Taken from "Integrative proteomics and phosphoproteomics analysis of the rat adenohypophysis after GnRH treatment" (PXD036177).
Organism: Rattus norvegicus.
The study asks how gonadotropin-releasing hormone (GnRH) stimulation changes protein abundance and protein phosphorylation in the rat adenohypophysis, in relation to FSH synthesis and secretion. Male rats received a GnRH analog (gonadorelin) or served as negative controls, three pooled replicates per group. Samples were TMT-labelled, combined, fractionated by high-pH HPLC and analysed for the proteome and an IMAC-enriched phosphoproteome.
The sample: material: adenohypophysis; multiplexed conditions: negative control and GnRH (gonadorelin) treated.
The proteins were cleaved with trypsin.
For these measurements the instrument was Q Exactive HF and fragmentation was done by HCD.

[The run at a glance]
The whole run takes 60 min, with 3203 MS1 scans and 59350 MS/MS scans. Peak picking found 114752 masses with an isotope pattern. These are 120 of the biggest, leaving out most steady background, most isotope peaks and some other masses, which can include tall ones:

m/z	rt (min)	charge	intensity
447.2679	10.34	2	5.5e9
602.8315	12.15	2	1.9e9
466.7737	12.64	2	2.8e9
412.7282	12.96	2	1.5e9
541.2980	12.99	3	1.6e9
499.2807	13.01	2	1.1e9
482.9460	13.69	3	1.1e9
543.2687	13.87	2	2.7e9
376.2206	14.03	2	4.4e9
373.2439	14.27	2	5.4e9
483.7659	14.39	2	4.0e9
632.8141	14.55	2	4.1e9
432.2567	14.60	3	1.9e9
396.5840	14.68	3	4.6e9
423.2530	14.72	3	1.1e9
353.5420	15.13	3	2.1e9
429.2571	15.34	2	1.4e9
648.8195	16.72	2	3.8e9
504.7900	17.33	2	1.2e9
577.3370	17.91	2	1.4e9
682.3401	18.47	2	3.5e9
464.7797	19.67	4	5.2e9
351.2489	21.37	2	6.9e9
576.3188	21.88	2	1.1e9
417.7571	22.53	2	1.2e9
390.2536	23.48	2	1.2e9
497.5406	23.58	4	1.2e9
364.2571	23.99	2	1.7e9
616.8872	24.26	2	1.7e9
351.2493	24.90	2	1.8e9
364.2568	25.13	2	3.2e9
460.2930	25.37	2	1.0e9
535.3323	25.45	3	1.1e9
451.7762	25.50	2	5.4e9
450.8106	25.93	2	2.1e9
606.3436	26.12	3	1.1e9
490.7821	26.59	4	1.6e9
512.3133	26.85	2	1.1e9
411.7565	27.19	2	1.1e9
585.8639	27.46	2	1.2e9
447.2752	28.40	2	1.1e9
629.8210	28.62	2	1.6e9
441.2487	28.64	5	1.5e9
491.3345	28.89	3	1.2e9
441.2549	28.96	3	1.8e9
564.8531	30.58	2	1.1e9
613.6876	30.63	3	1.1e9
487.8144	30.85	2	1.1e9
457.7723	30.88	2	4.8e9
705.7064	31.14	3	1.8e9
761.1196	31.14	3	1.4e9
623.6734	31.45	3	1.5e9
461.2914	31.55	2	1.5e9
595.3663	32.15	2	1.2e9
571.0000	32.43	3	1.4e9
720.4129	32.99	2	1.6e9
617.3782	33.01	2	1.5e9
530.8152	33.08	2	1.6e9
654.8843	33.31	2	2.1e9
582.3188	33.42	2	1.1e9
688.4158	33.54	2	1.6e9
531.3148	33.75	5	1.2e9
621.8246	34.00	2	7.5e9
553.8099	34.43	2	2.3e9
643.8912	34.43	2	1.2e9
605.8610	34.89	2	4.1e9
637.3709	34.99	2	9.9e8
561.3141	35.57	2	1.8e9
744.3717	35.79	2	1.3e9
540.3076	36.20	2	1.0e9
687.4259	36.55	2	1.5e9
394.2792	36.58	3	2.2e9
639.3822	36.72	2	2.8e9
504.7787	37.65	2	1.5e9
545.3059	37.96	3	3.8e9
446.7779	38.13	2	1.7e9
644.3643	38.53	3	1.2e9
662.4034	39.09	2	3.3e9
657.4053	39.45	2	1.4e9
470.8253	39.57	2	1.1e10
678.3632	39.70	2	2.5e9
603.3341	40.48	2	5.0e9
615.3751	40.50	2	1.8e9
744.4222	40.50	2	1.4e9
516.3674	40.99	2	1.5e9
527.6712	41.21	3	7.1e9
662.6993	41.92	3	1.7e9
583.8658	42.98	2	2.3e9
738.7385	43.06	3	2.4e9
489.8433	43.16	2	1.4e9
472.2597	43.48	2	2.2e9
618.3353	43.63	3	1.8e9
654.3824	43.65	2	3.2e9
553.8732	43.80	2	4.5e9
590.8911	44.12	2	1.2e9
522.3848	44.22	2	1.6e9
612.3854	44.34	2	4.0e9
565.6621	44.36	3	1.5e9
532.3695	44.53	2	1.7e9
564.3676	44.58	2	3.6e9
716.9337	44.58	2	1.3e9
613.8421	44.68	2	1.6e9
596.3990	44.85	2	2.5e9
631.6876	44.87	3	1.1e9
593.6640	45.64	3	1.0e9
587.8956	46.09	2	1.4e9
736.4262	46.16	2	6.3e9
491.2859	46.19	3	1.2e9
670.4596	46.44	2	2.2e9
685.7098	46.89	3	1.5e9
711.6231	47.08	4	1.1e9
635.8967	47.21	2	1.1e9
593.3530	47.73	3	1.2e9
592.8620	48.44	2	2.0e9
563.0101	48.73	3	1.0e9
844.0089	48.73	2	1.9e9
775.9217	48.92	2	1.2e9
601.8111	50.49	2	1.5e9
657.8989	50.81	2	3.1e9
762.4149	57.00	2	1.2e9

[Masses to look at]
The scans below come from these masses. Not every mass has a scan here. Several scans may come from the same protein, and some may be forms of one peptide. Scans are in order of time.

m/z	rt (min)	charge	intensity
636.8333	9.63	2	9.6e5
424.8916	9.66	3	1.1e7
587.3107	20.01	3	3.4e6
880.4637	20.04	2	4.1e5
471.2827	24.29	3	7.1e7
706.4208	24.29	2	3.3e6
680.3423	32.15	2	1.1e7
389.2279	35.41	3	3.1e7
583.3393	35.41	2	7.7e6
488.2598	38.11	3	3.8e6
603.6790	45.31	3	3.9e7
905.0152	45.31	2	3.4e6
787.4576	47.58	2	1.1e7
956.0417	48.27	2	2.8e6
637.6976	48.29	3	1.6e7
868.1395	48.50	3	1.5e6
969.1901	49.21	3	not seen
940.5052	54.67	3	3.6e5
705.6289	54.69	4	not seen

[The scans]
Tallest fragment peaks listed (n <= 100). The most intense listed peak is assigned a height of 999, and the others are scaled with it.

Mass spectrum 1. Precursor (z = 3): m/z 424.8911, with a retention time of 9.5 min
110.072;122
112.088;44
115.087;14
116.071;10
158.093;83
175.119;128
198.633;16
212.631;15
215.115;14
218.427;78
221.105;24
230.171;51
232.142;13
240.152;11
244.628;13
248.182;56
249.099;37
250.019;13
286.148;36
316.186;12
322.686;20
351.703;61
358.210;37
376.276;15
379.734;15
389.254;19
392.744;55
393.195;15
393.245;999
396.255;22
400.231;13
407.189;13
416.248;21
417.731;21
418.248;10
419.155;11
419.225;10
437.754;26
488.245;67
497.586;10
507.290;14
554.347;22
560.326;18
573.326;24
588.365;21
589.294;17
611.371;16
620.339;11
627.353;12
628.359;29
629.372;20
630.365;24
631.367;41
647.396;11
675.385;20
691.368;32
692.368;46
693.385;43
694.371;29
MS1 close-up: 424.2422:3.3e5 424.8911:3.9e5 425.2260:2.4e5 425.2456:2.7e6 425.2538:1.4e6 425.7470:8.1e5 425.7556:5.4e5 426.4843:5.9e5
Matched peaks: 175.119 [y1 +R] | 488.245 [y4 +PSE] | 244.628 [y4^2] | 589.294 [y5 +T] | 212.631 [b2^2 +(tmt)-GH] | 286.148 [b3^2 +M(ox)] | 158.093 [y1-NH3] | 507.290 [b3-CH4SO] | 396.255 [a2] | 110.072 [immonium H] | 112.088 [immonium R-NH3] | 230.171 [tag ion]
Call: (tmt)-GHM(ox)LTPSER [95%]

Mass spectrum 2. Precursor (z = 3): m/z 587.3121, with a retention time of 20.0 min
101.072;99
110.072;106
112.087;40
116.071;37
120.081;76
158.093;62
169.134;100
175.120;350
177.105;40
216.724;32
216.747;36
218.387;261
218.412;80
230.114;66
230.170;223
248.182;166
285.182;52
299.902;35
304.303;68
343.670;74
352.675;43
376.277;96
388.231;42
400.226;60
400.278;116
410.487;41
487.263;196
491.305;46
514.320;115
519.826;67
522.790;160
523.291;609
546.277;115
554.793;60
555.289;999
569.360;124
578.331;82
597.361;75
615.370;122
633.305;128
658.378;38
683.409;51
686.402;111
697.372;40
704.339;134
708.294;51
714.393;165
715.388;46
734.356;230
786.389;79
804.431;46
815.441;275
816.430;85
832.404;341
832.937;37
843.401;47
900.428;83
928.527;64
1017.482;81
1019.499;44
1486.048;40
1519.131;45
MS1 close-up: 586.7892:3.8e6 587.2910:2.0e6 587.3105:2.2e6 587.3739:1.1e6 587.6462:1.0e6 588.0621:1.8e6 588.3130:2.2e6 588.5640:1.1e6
Matched peaks: 175.120 [y1 +R] | 400.226 [y3 +PQ] | 487.263 [y4 +S] | 714.393 [y6 +QV] | 815.441 [y7 +T] | 928.527 [y8 +I] | 546.277 [b4] | 633.305 [b5 +S] | 704.339 [b6 +A] | 832.404 [b7 +Q] | 158.093 [y1-NH3] | 697.372 [y6-NH3] | 101.072 [immonium Q] | 112.087 [immonium R-NH3] | 230.170 [tag ion]
Call: (tmt)-GSGDSAQITQVSPQR [99%]

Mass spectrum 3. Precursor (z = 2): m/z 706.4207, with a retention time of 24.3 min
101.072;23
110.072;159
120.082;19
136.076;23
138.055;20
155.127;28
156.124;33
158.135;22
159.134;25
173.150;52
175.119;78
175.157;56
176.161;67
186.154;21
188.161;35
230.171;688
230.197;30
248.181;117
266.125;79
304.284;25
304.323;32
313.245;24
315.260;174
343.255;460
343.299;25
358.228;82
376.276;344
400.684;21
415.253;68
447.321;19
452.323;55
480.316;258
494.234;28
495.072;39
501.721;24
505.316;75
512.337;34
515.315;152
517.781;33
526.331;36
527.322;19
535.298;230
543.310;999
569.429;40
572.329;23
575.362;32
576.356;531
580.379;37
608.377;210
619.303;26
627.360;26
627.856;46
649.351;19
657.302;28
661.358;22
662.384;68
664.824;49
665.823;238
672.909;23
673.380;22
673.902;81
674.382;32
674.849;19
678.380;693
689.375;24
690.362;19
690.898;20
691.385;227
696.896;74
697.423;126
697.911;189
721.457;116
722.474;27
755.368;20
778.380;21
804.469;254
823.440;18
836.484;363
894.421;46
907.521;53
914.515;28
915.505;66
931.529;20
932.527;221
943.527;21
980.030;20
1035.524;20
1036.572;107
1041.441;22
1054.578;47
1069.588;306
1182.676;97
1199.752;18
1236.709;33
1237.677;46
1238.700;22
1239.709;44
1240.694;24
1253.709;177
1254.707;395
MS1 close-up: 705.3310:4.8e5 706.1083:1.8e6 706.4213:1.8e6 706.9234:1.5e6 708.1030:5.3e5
Matched peaks: 376.276 [y1 +K(tmt)] | 505.316 [y2 +E] | 576.356 [y3 +A] | 691.385 [y4 +D] | 804.469 [y5 +L] | 932.527 [y6 +Q] | 1069.588 [y7 +H] | 535.298 [y7^2] | 343.255 [b1 +(tmt)-L] | 480.316 [b2 +H] | 608.377 [b3 +Q] | 721.457 [b4 +L] | 836.484 [b5 +D] | 907.521 [b6 +A] | 1036.572 [b7 +E] | 673.380 [y4-H2O] | 914.515 [y6-H2O] | 915.505 [y6-NH3] | 315.260 [a1] | 452.323 [a2] | 580.379 [a3] | 697.423 [parent-H2O^2] | 697.911 [parent-NH3^2] | 266.125 [internal HQ] | 494.234 [internal HQLD] | 101.072 [immonium Q] | 110.072 [immonium H] | 230.171 [tag ion]
Call: (tmt)-LHQLDAEK(tmt) [99%]

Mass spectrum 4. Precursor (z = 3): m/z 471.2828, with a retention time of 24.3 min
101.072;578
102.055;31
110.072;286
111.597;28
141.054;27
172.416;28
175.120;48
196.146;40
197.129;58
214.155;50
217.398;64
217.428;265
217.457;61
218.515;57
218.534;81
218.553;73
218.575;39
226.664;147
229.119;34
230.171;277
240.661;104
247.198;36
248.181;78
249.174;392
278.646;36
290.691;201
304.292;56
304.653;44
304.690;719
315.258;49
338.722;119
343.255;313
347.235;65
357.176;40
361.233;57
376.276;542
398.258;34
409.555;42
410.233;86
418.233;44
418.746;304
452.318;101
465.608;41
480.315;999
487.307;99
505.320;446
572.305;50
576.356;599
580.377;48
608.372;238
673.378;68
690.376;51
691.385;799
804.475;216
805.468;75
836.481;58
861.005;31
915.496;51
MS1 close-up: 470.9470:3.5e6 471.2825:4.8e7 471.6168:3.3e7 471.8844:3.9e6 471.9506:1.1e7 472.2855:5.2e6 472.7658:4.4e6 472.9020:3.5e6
Same neutral mass as scan 3, in a different charge state and at about the same time. Shared peaks include scan 3's b2, b3, b5, y1, y2, y3, y4 and y5.
Matched peaks: 376.276 [y1 +K(tmt)] | 505.320 [y2 +E] | 576.356 [y3 +A] | 691.385 [y4 +D] | 804.475 [y5 +L] | 343.255 [b1 +(tmt)-L] | 480.315 [b2 +H] | 240.661 [b2^2] | 608.372 [b3 +Q] | 304.690 [b3^2] | 361.233 [b4^2 +L] | 836.481 [b5 +D] | 418.746 [b5^2] | 487.307 [y2-H2O] | 673.378 [y4-H2O] | 915.496 [y6-NH3] | 410.233 [b5-NH3^2] | 315.258 [a1] | 452.318 [a2] | 580.377 [a3] | 465.608 [parent-NH3^3] | 229.119 [internal LD] | 357.176 [internal QLD] | 101.072 [immonium Q] | 102.055 [immonium E] | 110.072 [immonium H] | 230.171 [tag ion]
Call: (tmt)-LHQLDAEK(tmt) [99%]

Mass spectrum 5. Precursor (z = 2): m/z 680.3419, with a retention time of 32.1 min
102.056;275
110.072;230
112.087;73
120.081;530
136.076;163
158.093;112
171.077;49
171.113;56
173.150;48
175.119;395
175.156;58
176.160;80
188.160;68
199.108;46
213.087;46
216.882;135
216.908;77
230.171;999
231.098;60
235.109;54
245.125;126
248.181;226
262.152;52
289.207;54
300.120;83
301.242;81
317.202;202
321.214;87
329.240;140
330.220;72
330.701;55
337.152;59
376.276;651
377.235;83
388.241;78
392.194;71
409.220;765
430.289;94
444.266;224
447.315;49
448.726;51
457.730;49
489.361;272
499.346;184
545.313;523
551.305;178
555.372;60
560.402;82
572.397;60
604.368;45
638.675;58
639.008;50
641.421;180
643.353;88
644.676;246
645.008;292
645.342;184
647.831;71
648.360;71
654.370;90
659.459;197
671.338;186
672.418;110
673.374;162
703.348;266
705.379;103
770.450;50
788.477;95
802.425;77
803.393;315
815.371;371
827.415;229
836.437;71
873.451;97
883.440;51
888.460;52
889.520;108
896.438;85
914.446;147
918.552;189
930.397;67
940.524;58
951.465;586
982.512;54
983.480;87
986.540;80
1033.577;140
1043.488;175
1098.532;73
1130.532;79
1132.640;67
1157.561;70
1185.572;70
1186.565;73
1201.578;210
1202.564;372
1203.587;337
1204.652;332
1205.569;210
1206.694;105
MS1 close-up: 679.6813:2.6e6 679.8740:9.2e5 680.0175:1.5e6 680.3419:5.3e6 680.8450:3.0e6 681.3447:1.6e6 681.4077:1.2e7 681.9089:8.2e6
Matched peaks: 175.119 [y1 +R] | 262.152 [y2 +S] | 409.220 [y3 +F] | 815.371 [y6 +QYD] | 930.397 [y7 +D] | 1043.488 [y8 +L] | 317.202 [b1 +(tmt)-S] | 430.289 [b2 +L] | 545.313 [b3 +D] | 673.374 [b4 +Q] | 836.437 [b5 +Y] | 951.465 [b6 +D] | 1098.532 [b7 +F] | 1185.572 [b8 +S] | 158.093 [y1-NH3] | 245.125 [y2-NH3] | 392.194 [y3-NH3] | 289.207 [a1] | 671.338 [parent-H2O^2] | 112.087 [immonium R-NH3] | 120.081 [immonium F] | 136.076 [immonium Y] | 230.171 [tag ion] | 1186.565 [b8 isotope]
Call: (tmt)-SLDQYDFSR [99%]

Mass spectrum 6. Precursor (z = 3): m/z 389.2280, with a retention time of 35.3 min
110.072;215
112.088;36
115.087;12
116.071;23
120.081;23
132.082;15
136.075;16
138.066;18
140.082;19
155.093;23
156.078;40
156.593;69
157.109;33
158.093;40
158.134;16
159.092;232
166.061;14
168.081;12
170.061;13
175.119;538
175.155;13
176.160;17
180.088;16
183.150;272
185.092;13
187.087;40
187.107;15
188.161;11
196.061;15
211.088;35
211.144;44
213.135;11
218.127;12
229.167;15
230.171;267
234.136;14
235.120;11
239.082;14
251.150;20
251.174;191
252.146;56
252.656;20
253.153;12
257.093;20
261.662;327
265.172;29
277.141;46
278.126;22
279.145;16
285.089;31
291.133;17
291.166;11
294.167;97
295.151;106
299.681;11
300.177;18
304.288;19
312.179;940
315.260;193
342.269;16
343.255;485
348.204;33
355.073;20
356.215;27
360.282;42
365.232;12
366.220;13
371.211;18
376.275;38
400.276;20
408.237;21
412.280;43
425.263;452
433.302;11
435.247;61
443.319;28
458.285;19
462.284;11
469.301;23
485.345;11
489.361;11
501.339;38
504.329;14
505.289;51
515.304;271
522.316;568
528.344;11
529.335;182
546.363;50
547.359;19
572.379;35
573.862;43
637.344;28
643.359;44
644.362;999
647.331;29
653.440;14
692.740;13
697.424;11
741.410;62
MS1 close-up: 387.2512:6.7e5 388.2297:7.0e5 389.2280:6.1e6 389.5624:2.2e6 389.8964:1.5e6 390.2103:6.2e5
Matched peaks: 175.119 [y1 +R] | 312.179 [y2 +H] | 156.593 [y2^2] | 425.263 [y3 +I] | 213.135 [y3^2] | 522.316 [y4 +P] | 261.662 [y4^2] | 637.344 [y5 +D] | 343.255 [b1 +(tmt)-I] | 529.335 [b2 +W] | 644.362 [b3 +D] | 741.410 [b4 +P] | 157.109 [y1-H2O] | 158.093 [y1-NH3] | 294.167 [y2-H2O] | 295.151 [y2-NH3] | 408.237 [y3-NH3] | 505.289 [y4-NH3] | 315.260 [a1] | 501.339 [a2] | 183.150 [internal PI-CO] | 211.144 [internal PI] | 251.150 [internal IH] | 348.204 [internal PIH] | 110.072 [immonium H] | 112.088 [immonium R-NH3] | 159.092 [immonium W] | 230.171 [tag ion]
Call: (tmt)-IWDPIHR [99%]

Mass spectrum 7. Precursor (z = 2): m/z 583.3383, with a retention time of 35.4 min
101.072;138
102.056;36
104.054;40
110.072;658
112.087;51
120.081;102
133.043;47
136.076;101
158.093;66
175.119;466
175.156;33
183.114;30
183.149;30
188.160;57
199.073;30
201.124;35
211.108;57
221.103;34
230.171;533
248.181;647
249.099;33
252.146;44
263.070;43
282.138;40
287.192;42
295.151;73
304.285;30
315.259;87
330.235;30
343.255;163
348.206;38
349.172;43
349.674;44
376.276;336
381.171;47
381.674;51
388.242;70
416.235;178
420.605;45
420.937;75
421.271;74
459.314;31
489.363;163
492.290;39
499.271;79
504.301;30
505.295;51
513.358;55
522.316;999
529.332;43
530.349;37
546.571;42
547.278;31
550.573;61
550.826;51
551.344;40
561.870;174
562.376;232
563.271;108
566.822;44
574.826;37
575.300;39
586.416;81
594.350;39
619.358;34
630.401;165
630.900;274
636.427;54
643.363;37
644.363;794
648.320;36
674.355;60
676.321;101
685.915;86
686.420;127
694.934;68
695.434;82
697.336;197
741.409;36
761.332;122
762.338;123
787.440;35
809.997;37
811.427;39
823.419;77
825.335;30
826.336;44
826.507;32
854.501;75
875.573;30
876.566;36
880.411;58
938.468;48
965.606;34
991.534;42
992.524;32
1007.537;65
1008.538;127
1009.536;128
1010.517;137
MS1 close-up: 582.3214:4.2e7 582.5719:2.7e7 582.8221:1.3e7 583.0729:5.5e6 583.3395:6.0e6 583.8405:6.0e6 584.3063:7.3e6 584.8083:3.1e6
Same neutral mass as scan 6, in a different charge state and at about the same time. Recurring here: that scan's b1, b2, b3, b4, y1 and y4.
Matched peaks: 175.119 [y1 +R] | 522.316 [y4 +PIH] | 823.419 [y6 +WD] | 343.255 [b1 +(tmt)-I] | 529.332 [b2 +W] | 644.363 [b3 +D] | 741.409 [b4 +P] | 854.501 [b5 +I] | 158.093 [y1-NH3] | 295.151 [y2-NH3] | 505.295 [y4-NH3] | 315.259 [a1] | 826.507 [a5] | 574.826 [parent-NH3^2] | 348.206 [internal PIH] | 110.072 [immonium H] | 112.087 [immonium R-NH3] | 230.171 [tag ion]
Call: (tmt)-IWDPIHR [95%]
Further peaks fit a co-eluting peptide: (tmt)-EMGEFGLR, charge 2, m/z 584.31; its peaks: 492.290 [y4] | 547.278 [b3] | 676.321 [b4] | 880.411 [b6]

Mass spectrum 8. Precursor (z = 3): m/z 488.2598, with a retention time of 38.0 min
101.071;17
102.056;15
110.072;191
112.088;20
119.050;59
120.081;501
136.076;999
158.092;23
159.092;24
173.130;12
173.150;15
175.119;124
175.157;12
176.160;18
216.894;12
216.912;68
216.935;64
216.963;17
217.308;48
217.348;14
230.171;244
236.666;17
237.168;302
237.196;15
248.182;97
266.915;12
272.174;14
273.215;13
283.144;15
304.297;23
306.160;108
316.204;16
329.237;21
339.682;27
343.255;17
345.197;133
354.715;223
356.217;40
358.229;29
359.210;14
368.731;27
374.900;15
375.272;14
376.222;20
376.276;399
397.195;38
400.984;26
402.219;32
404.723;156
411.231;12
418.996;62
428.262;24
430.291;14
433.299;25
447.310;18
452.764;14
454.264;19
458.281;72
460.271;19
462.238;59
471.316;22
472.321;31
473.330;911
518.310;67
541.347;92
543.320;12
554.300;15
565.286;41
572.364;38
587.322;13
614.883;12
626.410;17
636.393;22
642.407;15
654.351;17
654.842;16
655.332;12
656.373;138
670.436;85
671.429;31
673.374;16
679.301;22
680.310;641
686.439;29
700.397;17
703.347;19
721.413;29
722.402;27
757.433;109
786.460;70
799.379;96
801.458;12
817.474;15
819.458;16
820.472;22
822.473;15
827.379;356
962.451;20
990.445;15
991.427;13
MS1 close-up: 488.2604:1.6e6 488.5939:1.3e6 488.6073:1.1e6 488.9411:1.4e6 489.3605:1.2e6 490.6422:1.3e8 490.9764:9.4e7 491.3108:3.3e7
Matched peaks: 376.276 [y1 +K(tmt)] | 473.330 [y2 +P] | 237.168 [y2^2] | 636.393 [y3 +Y] | 345.197 [b1 +(tmt)-N(deam)] | 402.219 [b2 +G] | 565.286 [b3 +Y] | 680.310 [b4 +D] | 827.379 [b5 +F] | 990.445 [b6 +Y] | 799.379 [a5] | 962.451 [a6] | 120.081 [immonium F] | 136.076 [immonium Y] | 230.171 [tag ion]
Call: (tmt)-N(deam)GYDFYPK(tmt) [99%]

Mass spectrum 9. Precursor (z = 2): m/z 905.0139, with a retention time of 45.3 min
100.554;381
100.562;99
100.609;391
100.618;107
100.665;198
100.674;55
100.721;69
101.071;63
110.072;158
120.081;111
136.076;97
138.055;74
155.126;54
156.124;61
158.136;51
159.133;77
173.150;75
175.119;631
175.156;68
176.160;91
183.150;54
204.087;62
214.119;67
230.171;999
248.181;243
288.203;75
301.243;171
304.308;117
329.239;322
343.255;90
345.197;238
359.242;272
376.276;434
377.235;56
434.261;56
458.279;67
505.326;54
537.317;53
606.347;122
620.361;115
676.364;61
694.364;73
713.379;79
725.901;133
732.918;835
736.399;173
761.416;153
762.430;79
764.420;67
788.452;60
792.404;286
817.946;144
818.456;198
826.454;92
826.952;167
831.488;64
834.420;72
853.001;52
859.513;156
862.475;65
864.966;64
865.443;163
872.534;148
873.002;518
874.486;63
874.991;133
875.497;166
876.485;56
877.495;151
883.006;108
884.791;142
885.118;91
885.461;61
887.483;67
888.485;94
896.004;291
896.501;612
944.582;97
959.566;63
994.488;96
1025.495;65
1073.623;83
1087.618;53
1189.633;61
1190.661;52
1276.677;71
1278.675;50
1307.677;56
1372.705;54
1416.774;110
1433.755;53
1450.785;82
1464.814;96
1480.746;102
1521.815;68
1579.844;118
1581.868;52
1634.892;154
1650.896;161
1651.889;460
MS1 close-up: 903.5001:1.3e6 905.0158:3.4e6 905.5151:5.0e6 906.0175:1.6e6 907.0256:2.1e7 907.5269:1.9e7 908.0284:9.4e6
Matched peaks: 175.119 [y1 +R] | 288.203 [y2 +L] | 359.242 [y3 +A] | 736.399 [y6 +FTE] | 865.443 [y7 +E] | 994.488 [y8 +E] | 676.364 [y9^2 +K(tmt)] | 1464.814 [y10 +L] | 732.918 [y10^2] | 345.197 [b1 +(tmt)-D] | 458.279 [b2 +L] | 944.582 [b4 +K(tmt)E] | 1073.623 [b5 +E] | 537.317 [b5^2] | 1450.785 [b8 +FTE] | 725.901 [b8^2] | 1521.815 [b9 +A] | 761.416 [b9^2] | 1634.892 [b10 +L] | 817.946 [b10^2] | 1433.755 [b8-NH3] | 896.004 [parent-H2O^2] | 896.501 [parent-NH3^2] | 120.081 [immonium F] | 230.171 [tag ion]
Call: (tmt)-DLK(tmt)EEFTEALR [99%]

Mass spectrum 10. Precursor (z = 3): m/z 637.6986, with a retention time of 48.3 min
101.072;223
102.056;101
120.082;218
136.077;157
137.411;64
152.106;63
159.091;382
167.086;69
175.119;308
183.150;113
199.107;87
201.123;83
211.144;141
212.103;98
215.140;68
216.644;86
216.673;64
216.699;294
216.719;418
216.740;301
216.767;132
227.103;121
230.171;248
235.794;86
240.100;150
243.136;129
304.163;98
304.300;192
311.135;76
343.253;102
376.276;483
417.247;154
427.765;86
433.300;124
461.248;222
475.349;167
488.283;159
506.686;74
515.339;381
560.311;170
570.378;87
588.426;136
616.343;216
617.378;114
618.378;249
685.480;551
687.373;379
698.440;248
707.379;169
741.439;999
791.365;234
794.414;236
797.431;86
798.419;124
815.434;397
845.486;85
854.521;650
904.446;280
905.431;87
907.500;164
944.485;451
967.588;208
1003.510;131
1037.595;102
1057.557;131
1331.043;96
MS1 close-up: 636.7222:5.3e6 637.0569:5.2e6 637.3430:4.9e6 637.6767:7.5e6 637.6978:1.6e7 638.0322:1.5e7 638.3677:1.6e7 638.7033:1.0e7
Matched peaks: 175.119 [y1 +R] | 304.163 [y2 +E] | 417.247 [y3 +L] | 488.283 [y4 +A] | 616.343 [y5 +Q] | 687.373 [y6 +A] | 815.434 [y7 +Q] | 944.485 [y8 +E] | 1057.557 [y9 +L] | 343.253 [b1 +(tmt)-L] | 515.339 [b3 +AT] | 741.439 [b5 +PE] | 854.521 [b6 +L] | 967.588 [b7 +L] | 797.431 [y7-H2O] | 798.419 [y7-NH3] | 101.072 [immonium Q] | 102.056 [immonium E] | 230.171 [tag ion]
Call: (tmt)-LATPELLEQAQALER [99%]
Further peaks fit a co-eluting peptide: (tmt)-LLNQPNQWPLVK(tmt), charge 3, m/z 636.72; its peaks: 376.276 [y1] | 570.378 [b3] | 588.426 [y3] | 685.480 [y4] | 698.440 [b4] | 1037.595 [b7]

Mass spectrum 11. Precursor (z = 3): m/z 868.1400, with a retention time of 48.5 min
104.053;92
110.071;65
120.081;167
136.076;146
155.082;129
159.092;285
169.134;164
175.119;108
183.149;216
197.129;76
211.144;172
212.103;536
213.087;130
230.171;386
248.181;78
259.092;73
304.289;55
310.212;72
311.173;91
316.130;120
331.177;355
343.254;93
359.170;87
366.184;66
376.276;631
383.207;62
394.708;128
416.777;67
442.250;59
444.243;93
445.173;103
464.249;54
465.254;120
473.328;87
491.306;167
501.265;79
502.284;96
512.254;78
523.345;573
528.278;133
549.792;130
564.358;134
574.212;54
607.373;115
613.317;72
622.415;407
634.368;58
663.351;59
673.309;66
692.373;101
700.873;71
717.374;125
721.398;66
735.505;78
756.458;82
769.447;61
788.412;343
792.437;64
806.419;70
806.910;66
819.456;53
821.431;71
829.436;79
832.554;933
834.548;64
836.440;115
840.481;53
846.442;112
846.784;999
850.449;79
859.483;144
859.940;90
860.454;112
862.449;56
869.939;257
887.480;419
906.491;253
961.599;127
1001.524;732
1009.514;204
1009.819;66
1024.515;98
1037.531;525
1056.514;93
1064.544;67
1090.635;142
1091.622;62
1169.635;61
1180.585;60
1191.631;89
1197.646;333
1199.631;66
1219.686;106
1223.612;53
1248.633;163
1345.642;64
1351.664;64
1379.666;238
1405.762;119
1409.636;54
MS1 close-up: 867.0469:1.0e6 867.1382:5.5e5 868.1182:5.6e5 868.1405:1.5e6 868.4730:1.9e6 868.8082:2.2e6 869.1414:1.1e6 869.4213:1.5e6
Matched peaks: 376.276 [y1 +K(tmt)] | 523.345 [y2 +F] | 622.415 [y3 +V] | 735.505 [y4 +I] | 832.554 [y5 +P] | 416.777 [y5^2] | 961.599 [y6 +E] | 1090.635 [y7 +E] | 1219.686 [y8 +E] | 1405.762 [y9 +W] | 717.374 [b5] | 788.412 [b6 +A] | 887.480 [b7 +V] | 1001.524 [b8 +N] | 1197.646 [b10 +PV] | 792.437 [y11-H2O^2] | 859.483 [a7] | 310.212 [internal PIV] | 311.173 [internal VNP] | 383.207 [internal PVW] | 445.173 [internal WEE] | 512.254 [internal PVWE] | 574.212 [internal WEEE] | 120.081 [immonium F] | 159.092 [immonium W] | 230.171 [tag ion]
Call: (tmt)-TSQGNAVNPVWEEEPIVFK(tmt) [99%]

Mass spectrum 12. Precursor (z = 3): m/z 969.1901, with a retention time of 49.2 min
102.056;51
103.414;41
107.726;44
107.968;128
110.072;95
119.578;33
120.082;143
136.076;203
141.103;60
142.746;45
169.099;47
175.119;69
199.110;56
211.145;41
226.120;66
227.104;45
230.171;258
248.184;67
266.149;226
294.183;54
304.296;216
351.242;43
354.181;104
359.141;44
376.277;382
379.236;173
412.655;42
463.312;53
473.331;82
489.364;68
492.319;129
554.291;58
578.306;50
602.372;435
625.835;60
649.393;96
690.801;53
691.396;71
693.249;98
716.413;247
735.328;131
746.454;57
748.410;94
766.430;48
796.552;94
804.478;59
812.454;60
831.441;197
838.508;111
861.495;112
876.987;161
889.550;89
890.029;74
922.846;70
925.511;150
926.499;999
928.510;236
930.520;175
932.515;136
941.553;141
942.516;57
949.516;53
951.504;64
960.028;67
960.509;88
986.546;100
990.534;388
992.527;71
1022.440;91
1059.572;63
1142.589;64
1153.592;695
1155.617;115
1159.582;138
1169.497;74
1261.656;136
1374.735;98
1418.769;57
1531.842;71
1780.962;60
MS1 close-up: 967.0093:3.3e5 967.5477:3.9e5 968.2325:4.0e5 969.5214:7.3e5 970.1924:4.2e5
Matched peaks: 376.277 [y1 +K(tmt)] | 602.372 [y3 +PE] | 716.413 [y4 +N] | 831.441 [y5 +D] | 930.520 [y6 +V] | 1059.572 [y7 +E] | 1261.656 [y9 +TT] | 1374.735 [y10 +L] | 876.987 [y14^2] | 578.306 [b4] | 691.396 [b5 +L] | 748.410 [b6 +G] | 861.495 [b7 +L] | 990.534 [b8 +E] | 1153.592 [b9 +Y] | 1418.769 [b12 +PPA] | 1531.842 [b13 +L] | 1142.589 [y8-H2O] | 949.516 [y15-H2O^2] | 1155.617 [y19-H2O^2] | 266.149 [internal PPA] | 379.236 [internal PPAL] | 492.319 [internal PPALL] | 102.056 [immonium E] | 136.076 [immonium Y] | 230.171 [tag ion]
Call: (tmt)-SSSSLGLEYPPALLTTEVDNPEK(tmt) [99%]

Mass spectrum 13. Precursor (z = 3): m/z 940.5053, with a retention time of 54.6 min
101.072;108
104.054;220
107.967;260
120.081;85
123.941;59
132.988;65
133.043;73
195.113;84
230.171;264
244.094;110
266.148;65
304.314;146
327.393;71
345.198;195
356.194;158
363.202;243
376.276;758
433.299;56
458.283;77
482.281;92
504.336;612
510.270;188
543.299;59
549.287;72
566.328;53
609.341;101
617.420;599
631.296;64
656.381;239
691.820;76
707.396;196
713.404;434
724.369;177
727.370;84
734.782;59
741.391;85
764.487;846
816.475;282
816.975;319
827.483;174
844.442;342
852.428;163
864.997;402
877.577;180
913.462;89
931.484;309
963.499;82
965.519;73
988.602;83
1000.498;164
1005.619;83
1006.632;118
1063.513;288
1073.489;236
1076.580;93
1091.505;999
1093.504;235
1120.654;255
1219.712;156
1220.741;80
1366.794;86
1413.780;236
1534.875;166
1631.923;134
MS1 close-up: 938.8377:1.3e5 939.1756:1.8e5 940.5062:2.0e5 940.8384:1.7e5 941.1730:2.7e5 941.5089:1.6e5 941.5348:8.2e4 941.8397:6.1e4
Matched peaks: 376.276 [y1 +K(tmt)] | 504.336 [y2 +Q] | 617.420 [y3 +L] | 764.487 [y4 +F] | 877.577 [y5 +L] | 1005.619 [y6 +Q] | 1120.654 [y7 +D] | 1219.712 [y8 +V] | 1366.794 [y9 +F] | 1534.875 [y11 +PA] | 1631.923 [y12 +P] | 816.475 [y12^2] | 864.997 [y13^2 +P] | 345.198 [b1 +(tmt)-D] | 543.299 [b3 +PT] | 656.381 [b4 +L] | 713.404 [b5 +G] | 844.442 [b6 +M] | 931.484 [b7 +S] | 1091.505 [b8 +C(cam)] | 988.602 [y6-NH3] | 913.462 [b7-H2O] | 1073.489 [b8-H2O] | 1063.513 [a8] | 195.113 [internal PP] | 244.094 [internal DQ] | 266.148 [internal PPA] | 363.202 [internal PPPA] | 510.270 [internal PPPAF] | 609.341 [internal PPPAFV] | 101.072 [immonium Q] | 104.054 [immonium M] | 120.081 [immonium F] | 133.043 [immonium C(cam)] | 230.171 [tag ion] | 816.975 [y12^2 isotope]
Call: (tmt)-DPTLGMSC(cam)PPPAFVDQLFLQK(tmt) [99%]

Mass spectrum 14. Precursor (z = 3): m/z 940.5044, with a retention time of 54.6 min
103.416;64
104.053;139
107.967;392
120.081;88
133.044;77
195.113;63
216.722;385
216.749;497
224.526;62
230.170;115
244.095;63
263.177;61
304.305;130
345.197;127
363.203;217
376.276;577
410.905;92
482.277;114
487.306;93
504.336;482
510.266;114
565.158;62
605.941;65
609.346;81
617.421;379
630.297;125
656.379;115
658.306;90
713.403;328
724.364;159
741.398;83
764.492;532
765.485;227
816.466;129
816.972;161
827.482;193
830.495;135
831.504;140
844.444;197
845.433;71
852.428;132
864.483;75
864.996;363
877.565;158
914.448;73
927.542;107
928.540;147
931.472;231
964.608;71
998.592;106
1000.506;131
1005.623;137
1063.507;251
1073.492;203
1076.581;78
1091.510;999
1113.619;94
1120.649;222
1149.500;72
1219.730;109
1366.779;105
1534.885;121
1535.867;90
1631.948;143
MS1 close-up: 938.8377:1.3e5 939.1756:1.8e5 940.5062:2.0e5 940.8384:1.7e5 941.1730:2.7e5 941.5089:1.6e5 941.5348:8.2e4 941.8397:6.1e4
The same precursor as scan 13 and at about the same time. The peaks in common include scan 13's y6, y7, y8, y9, y11, y12, y12^2 and y13^2.
Matched peaks: 376.276 [y1 +K(tmt)] | 504.336 [y2 +Q] | 617.421 [y3 +L] | 764.492 [y4 +F] | 877.565 [y5 +L] | 1005.623 [y6 +Q] | 1120.649 [y7 +D] | 1219.730 [y8 +V] | 1366.779 [y9 +F] | 1534.885 [y11 +PA] | 1631.948 [y12 +P] | 816.466 [y12^2] | 864.996 [y13^2 +P] | 345.197 [b1 +(tmt)-D] | 656.379 [b4 +PTL] | 713.403 [b5 +G] | 844.444 [b6 +M] | 931.472 [b7 +S] | 1091.510 [b8 +C(cam)] | 487.306 [y2-NH3] | 1073.492 [b8-H2O] | 1063.507 [a8] | 195.113 [internal PP] | 244.095 [internal DQ] | 363.203 [internal PPPA] | 104.053 [immonium M] | 120.081 [immonium F] | 133.044 [immonium C(cam)] | 230.170 [tag ion] | 816.972 [y12^2 isotope]
Call: (tmt)-DPTLGMSC(cam)PPPAFVDQLFLQK(tmt) [99%]

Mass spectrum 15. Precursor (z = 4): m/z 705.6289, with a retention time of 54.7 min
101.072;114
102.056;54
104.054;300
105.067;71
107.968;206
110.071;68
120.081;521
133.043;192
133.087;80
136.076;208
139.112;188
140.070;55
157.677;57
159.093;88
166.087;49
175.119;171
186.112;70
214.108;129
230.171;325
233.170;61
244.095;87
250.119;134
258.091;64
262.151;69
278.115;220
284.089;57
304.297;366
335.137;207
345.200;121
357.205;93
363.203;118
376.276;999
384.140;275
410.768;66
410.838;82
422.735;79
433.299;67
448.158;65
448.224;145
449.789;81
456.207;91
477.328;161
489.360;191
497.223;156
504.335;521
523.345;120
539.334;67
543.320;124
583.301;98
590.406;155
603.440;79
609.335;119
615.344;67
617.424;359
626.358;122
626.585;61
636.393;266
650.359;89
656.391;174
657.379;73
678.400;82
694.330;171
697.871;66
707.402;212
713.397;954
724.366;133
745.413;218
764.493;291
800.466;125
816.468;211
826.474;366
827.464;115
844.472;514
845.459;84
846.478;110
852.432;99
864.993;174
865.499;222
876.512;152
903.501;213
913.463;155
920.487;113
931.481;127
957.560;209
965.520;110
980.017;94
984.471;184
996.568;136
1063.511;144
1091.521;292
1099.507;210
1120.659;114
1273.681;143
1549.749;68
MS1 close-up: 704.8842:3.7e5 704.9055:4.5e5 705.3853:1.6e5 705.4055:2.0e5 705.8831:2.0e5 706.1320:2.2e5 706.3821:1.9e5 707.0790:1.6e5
Same neutral mass as scan 14, at another charge and at about the same time. Recurring here: that scan's b8, y1, y2, y3, y4, y7, y12^2 and y13^2.
Matched peaks: 376.276 [y1 +K(tmt)] | 504.335 [y2 +Q] | 617.424 [y3 +L] | 764.493 [y4 +F] | 1120.659 [y7 +DQL] | 816.468 [y12^2] | 864.993 [y13^2 +P] | 345.200 [b1 +(tmt)-D] | 656.391 [b4 +PTL] | 713.397 [b5 +G] | 931.481 [b7 +MS] | 1091.521 [b8 +C(cam)] | 980.017 [y15-NH3^2] | 913.463 [b7-H2O] | 1063.511 [a8] | 363.203 [internal PPPA] | 101.072 [immonium Q] | 104.054 [immonium M] | 120.081 [immonium F] | 133.043 [immonium C(cam)] | 230.171 [tag ion] | 865.499 [y13^2 isotope]
Call: (tmt)-DPTLGMSC(cam)PPPAFVDQLFLQK(tmt) [99%]

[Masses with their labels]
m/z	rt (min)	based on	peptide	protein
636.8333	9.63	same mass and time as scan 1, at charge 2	(tmt)-GHM(ox)LTPSER	Pcca
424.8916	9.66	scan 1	(tmt)-GHM(ox)LTPSER	Pcca
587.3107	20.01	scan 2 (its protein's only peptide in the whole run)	(tmt)-GSGDSAQITQVSPQR	Itgb3 (rests on one peptide)
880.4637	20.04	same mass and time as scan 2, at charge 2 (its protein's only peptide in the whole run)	(tmt)-GSGDSAQITQVSPQR	Itgb3 (rests on one peptide)
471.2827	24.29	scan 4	(tmt)-LHQLDAEK(tmt)	Tpp2
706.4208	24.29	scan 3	(tmt)-LHQLDAEK(tmt)	Tpp2
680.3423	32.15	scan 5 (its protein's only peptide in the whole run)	(tmt)-SLDQYDFSR	Camsap3 (rests on one peptide)
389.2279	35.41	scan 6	(tmt)-IWDPIHR	Tpp2
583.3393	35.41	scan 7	(tmt)-IWDPIHR	Tpp2
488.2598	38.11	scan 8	(tmt)-N(deam)GYDFYPK(tmt)	Tpp2
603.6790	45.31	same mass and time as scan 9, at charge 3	(tmt)-DLK(tmt)EEFTEALR	Tpp2
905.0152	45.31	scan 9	(tmt)-DLK(tmt)EEFTEALR	Tpp2
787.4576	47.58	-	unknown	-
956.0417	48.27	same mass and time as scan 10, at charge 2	(tmt)-LATPELLEQAQALER	Mettl13
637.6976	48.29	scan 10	(tmt)-LATPELLEQAQALER	Mettl13
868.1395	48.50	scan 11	(tmt)-TSQGNAVNPVWEEEPIVFK(tmt)	Plcb1
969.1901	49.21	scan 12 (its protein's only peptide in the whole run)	(tmt)-SSSSLGLEYPPALLTTEVDNPEK(tmt)	Lmtk2 (rests on one peptide)
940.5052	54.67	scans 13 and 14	(tmt)-DPTLGMSC(cam)PPPAFVDQLFLQK(tmt)	Mettl13
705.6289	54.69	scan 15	(tmt)-DPTLGMSC(cam)PPPAFVDQLFLQK(tmt)	Mettl13

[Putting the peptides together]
- Scans 3, 4, 6, 7, 8 and 9: 4 peptides of Tripeptidyl-peptidase 2 (Tpp2, Q64560). These scans cover residues 116-123, 137-143, 1016-1026 and 1060-1067 of its 1249 residues.
- Scans 10, 13, 14 and 15: 2 peptides of eEF1A lysine and N-terminal methyltransferase (Mettl13, A0A8I5ZV13). These scans cover residues 586-606 and 666-680 of its 705 residues.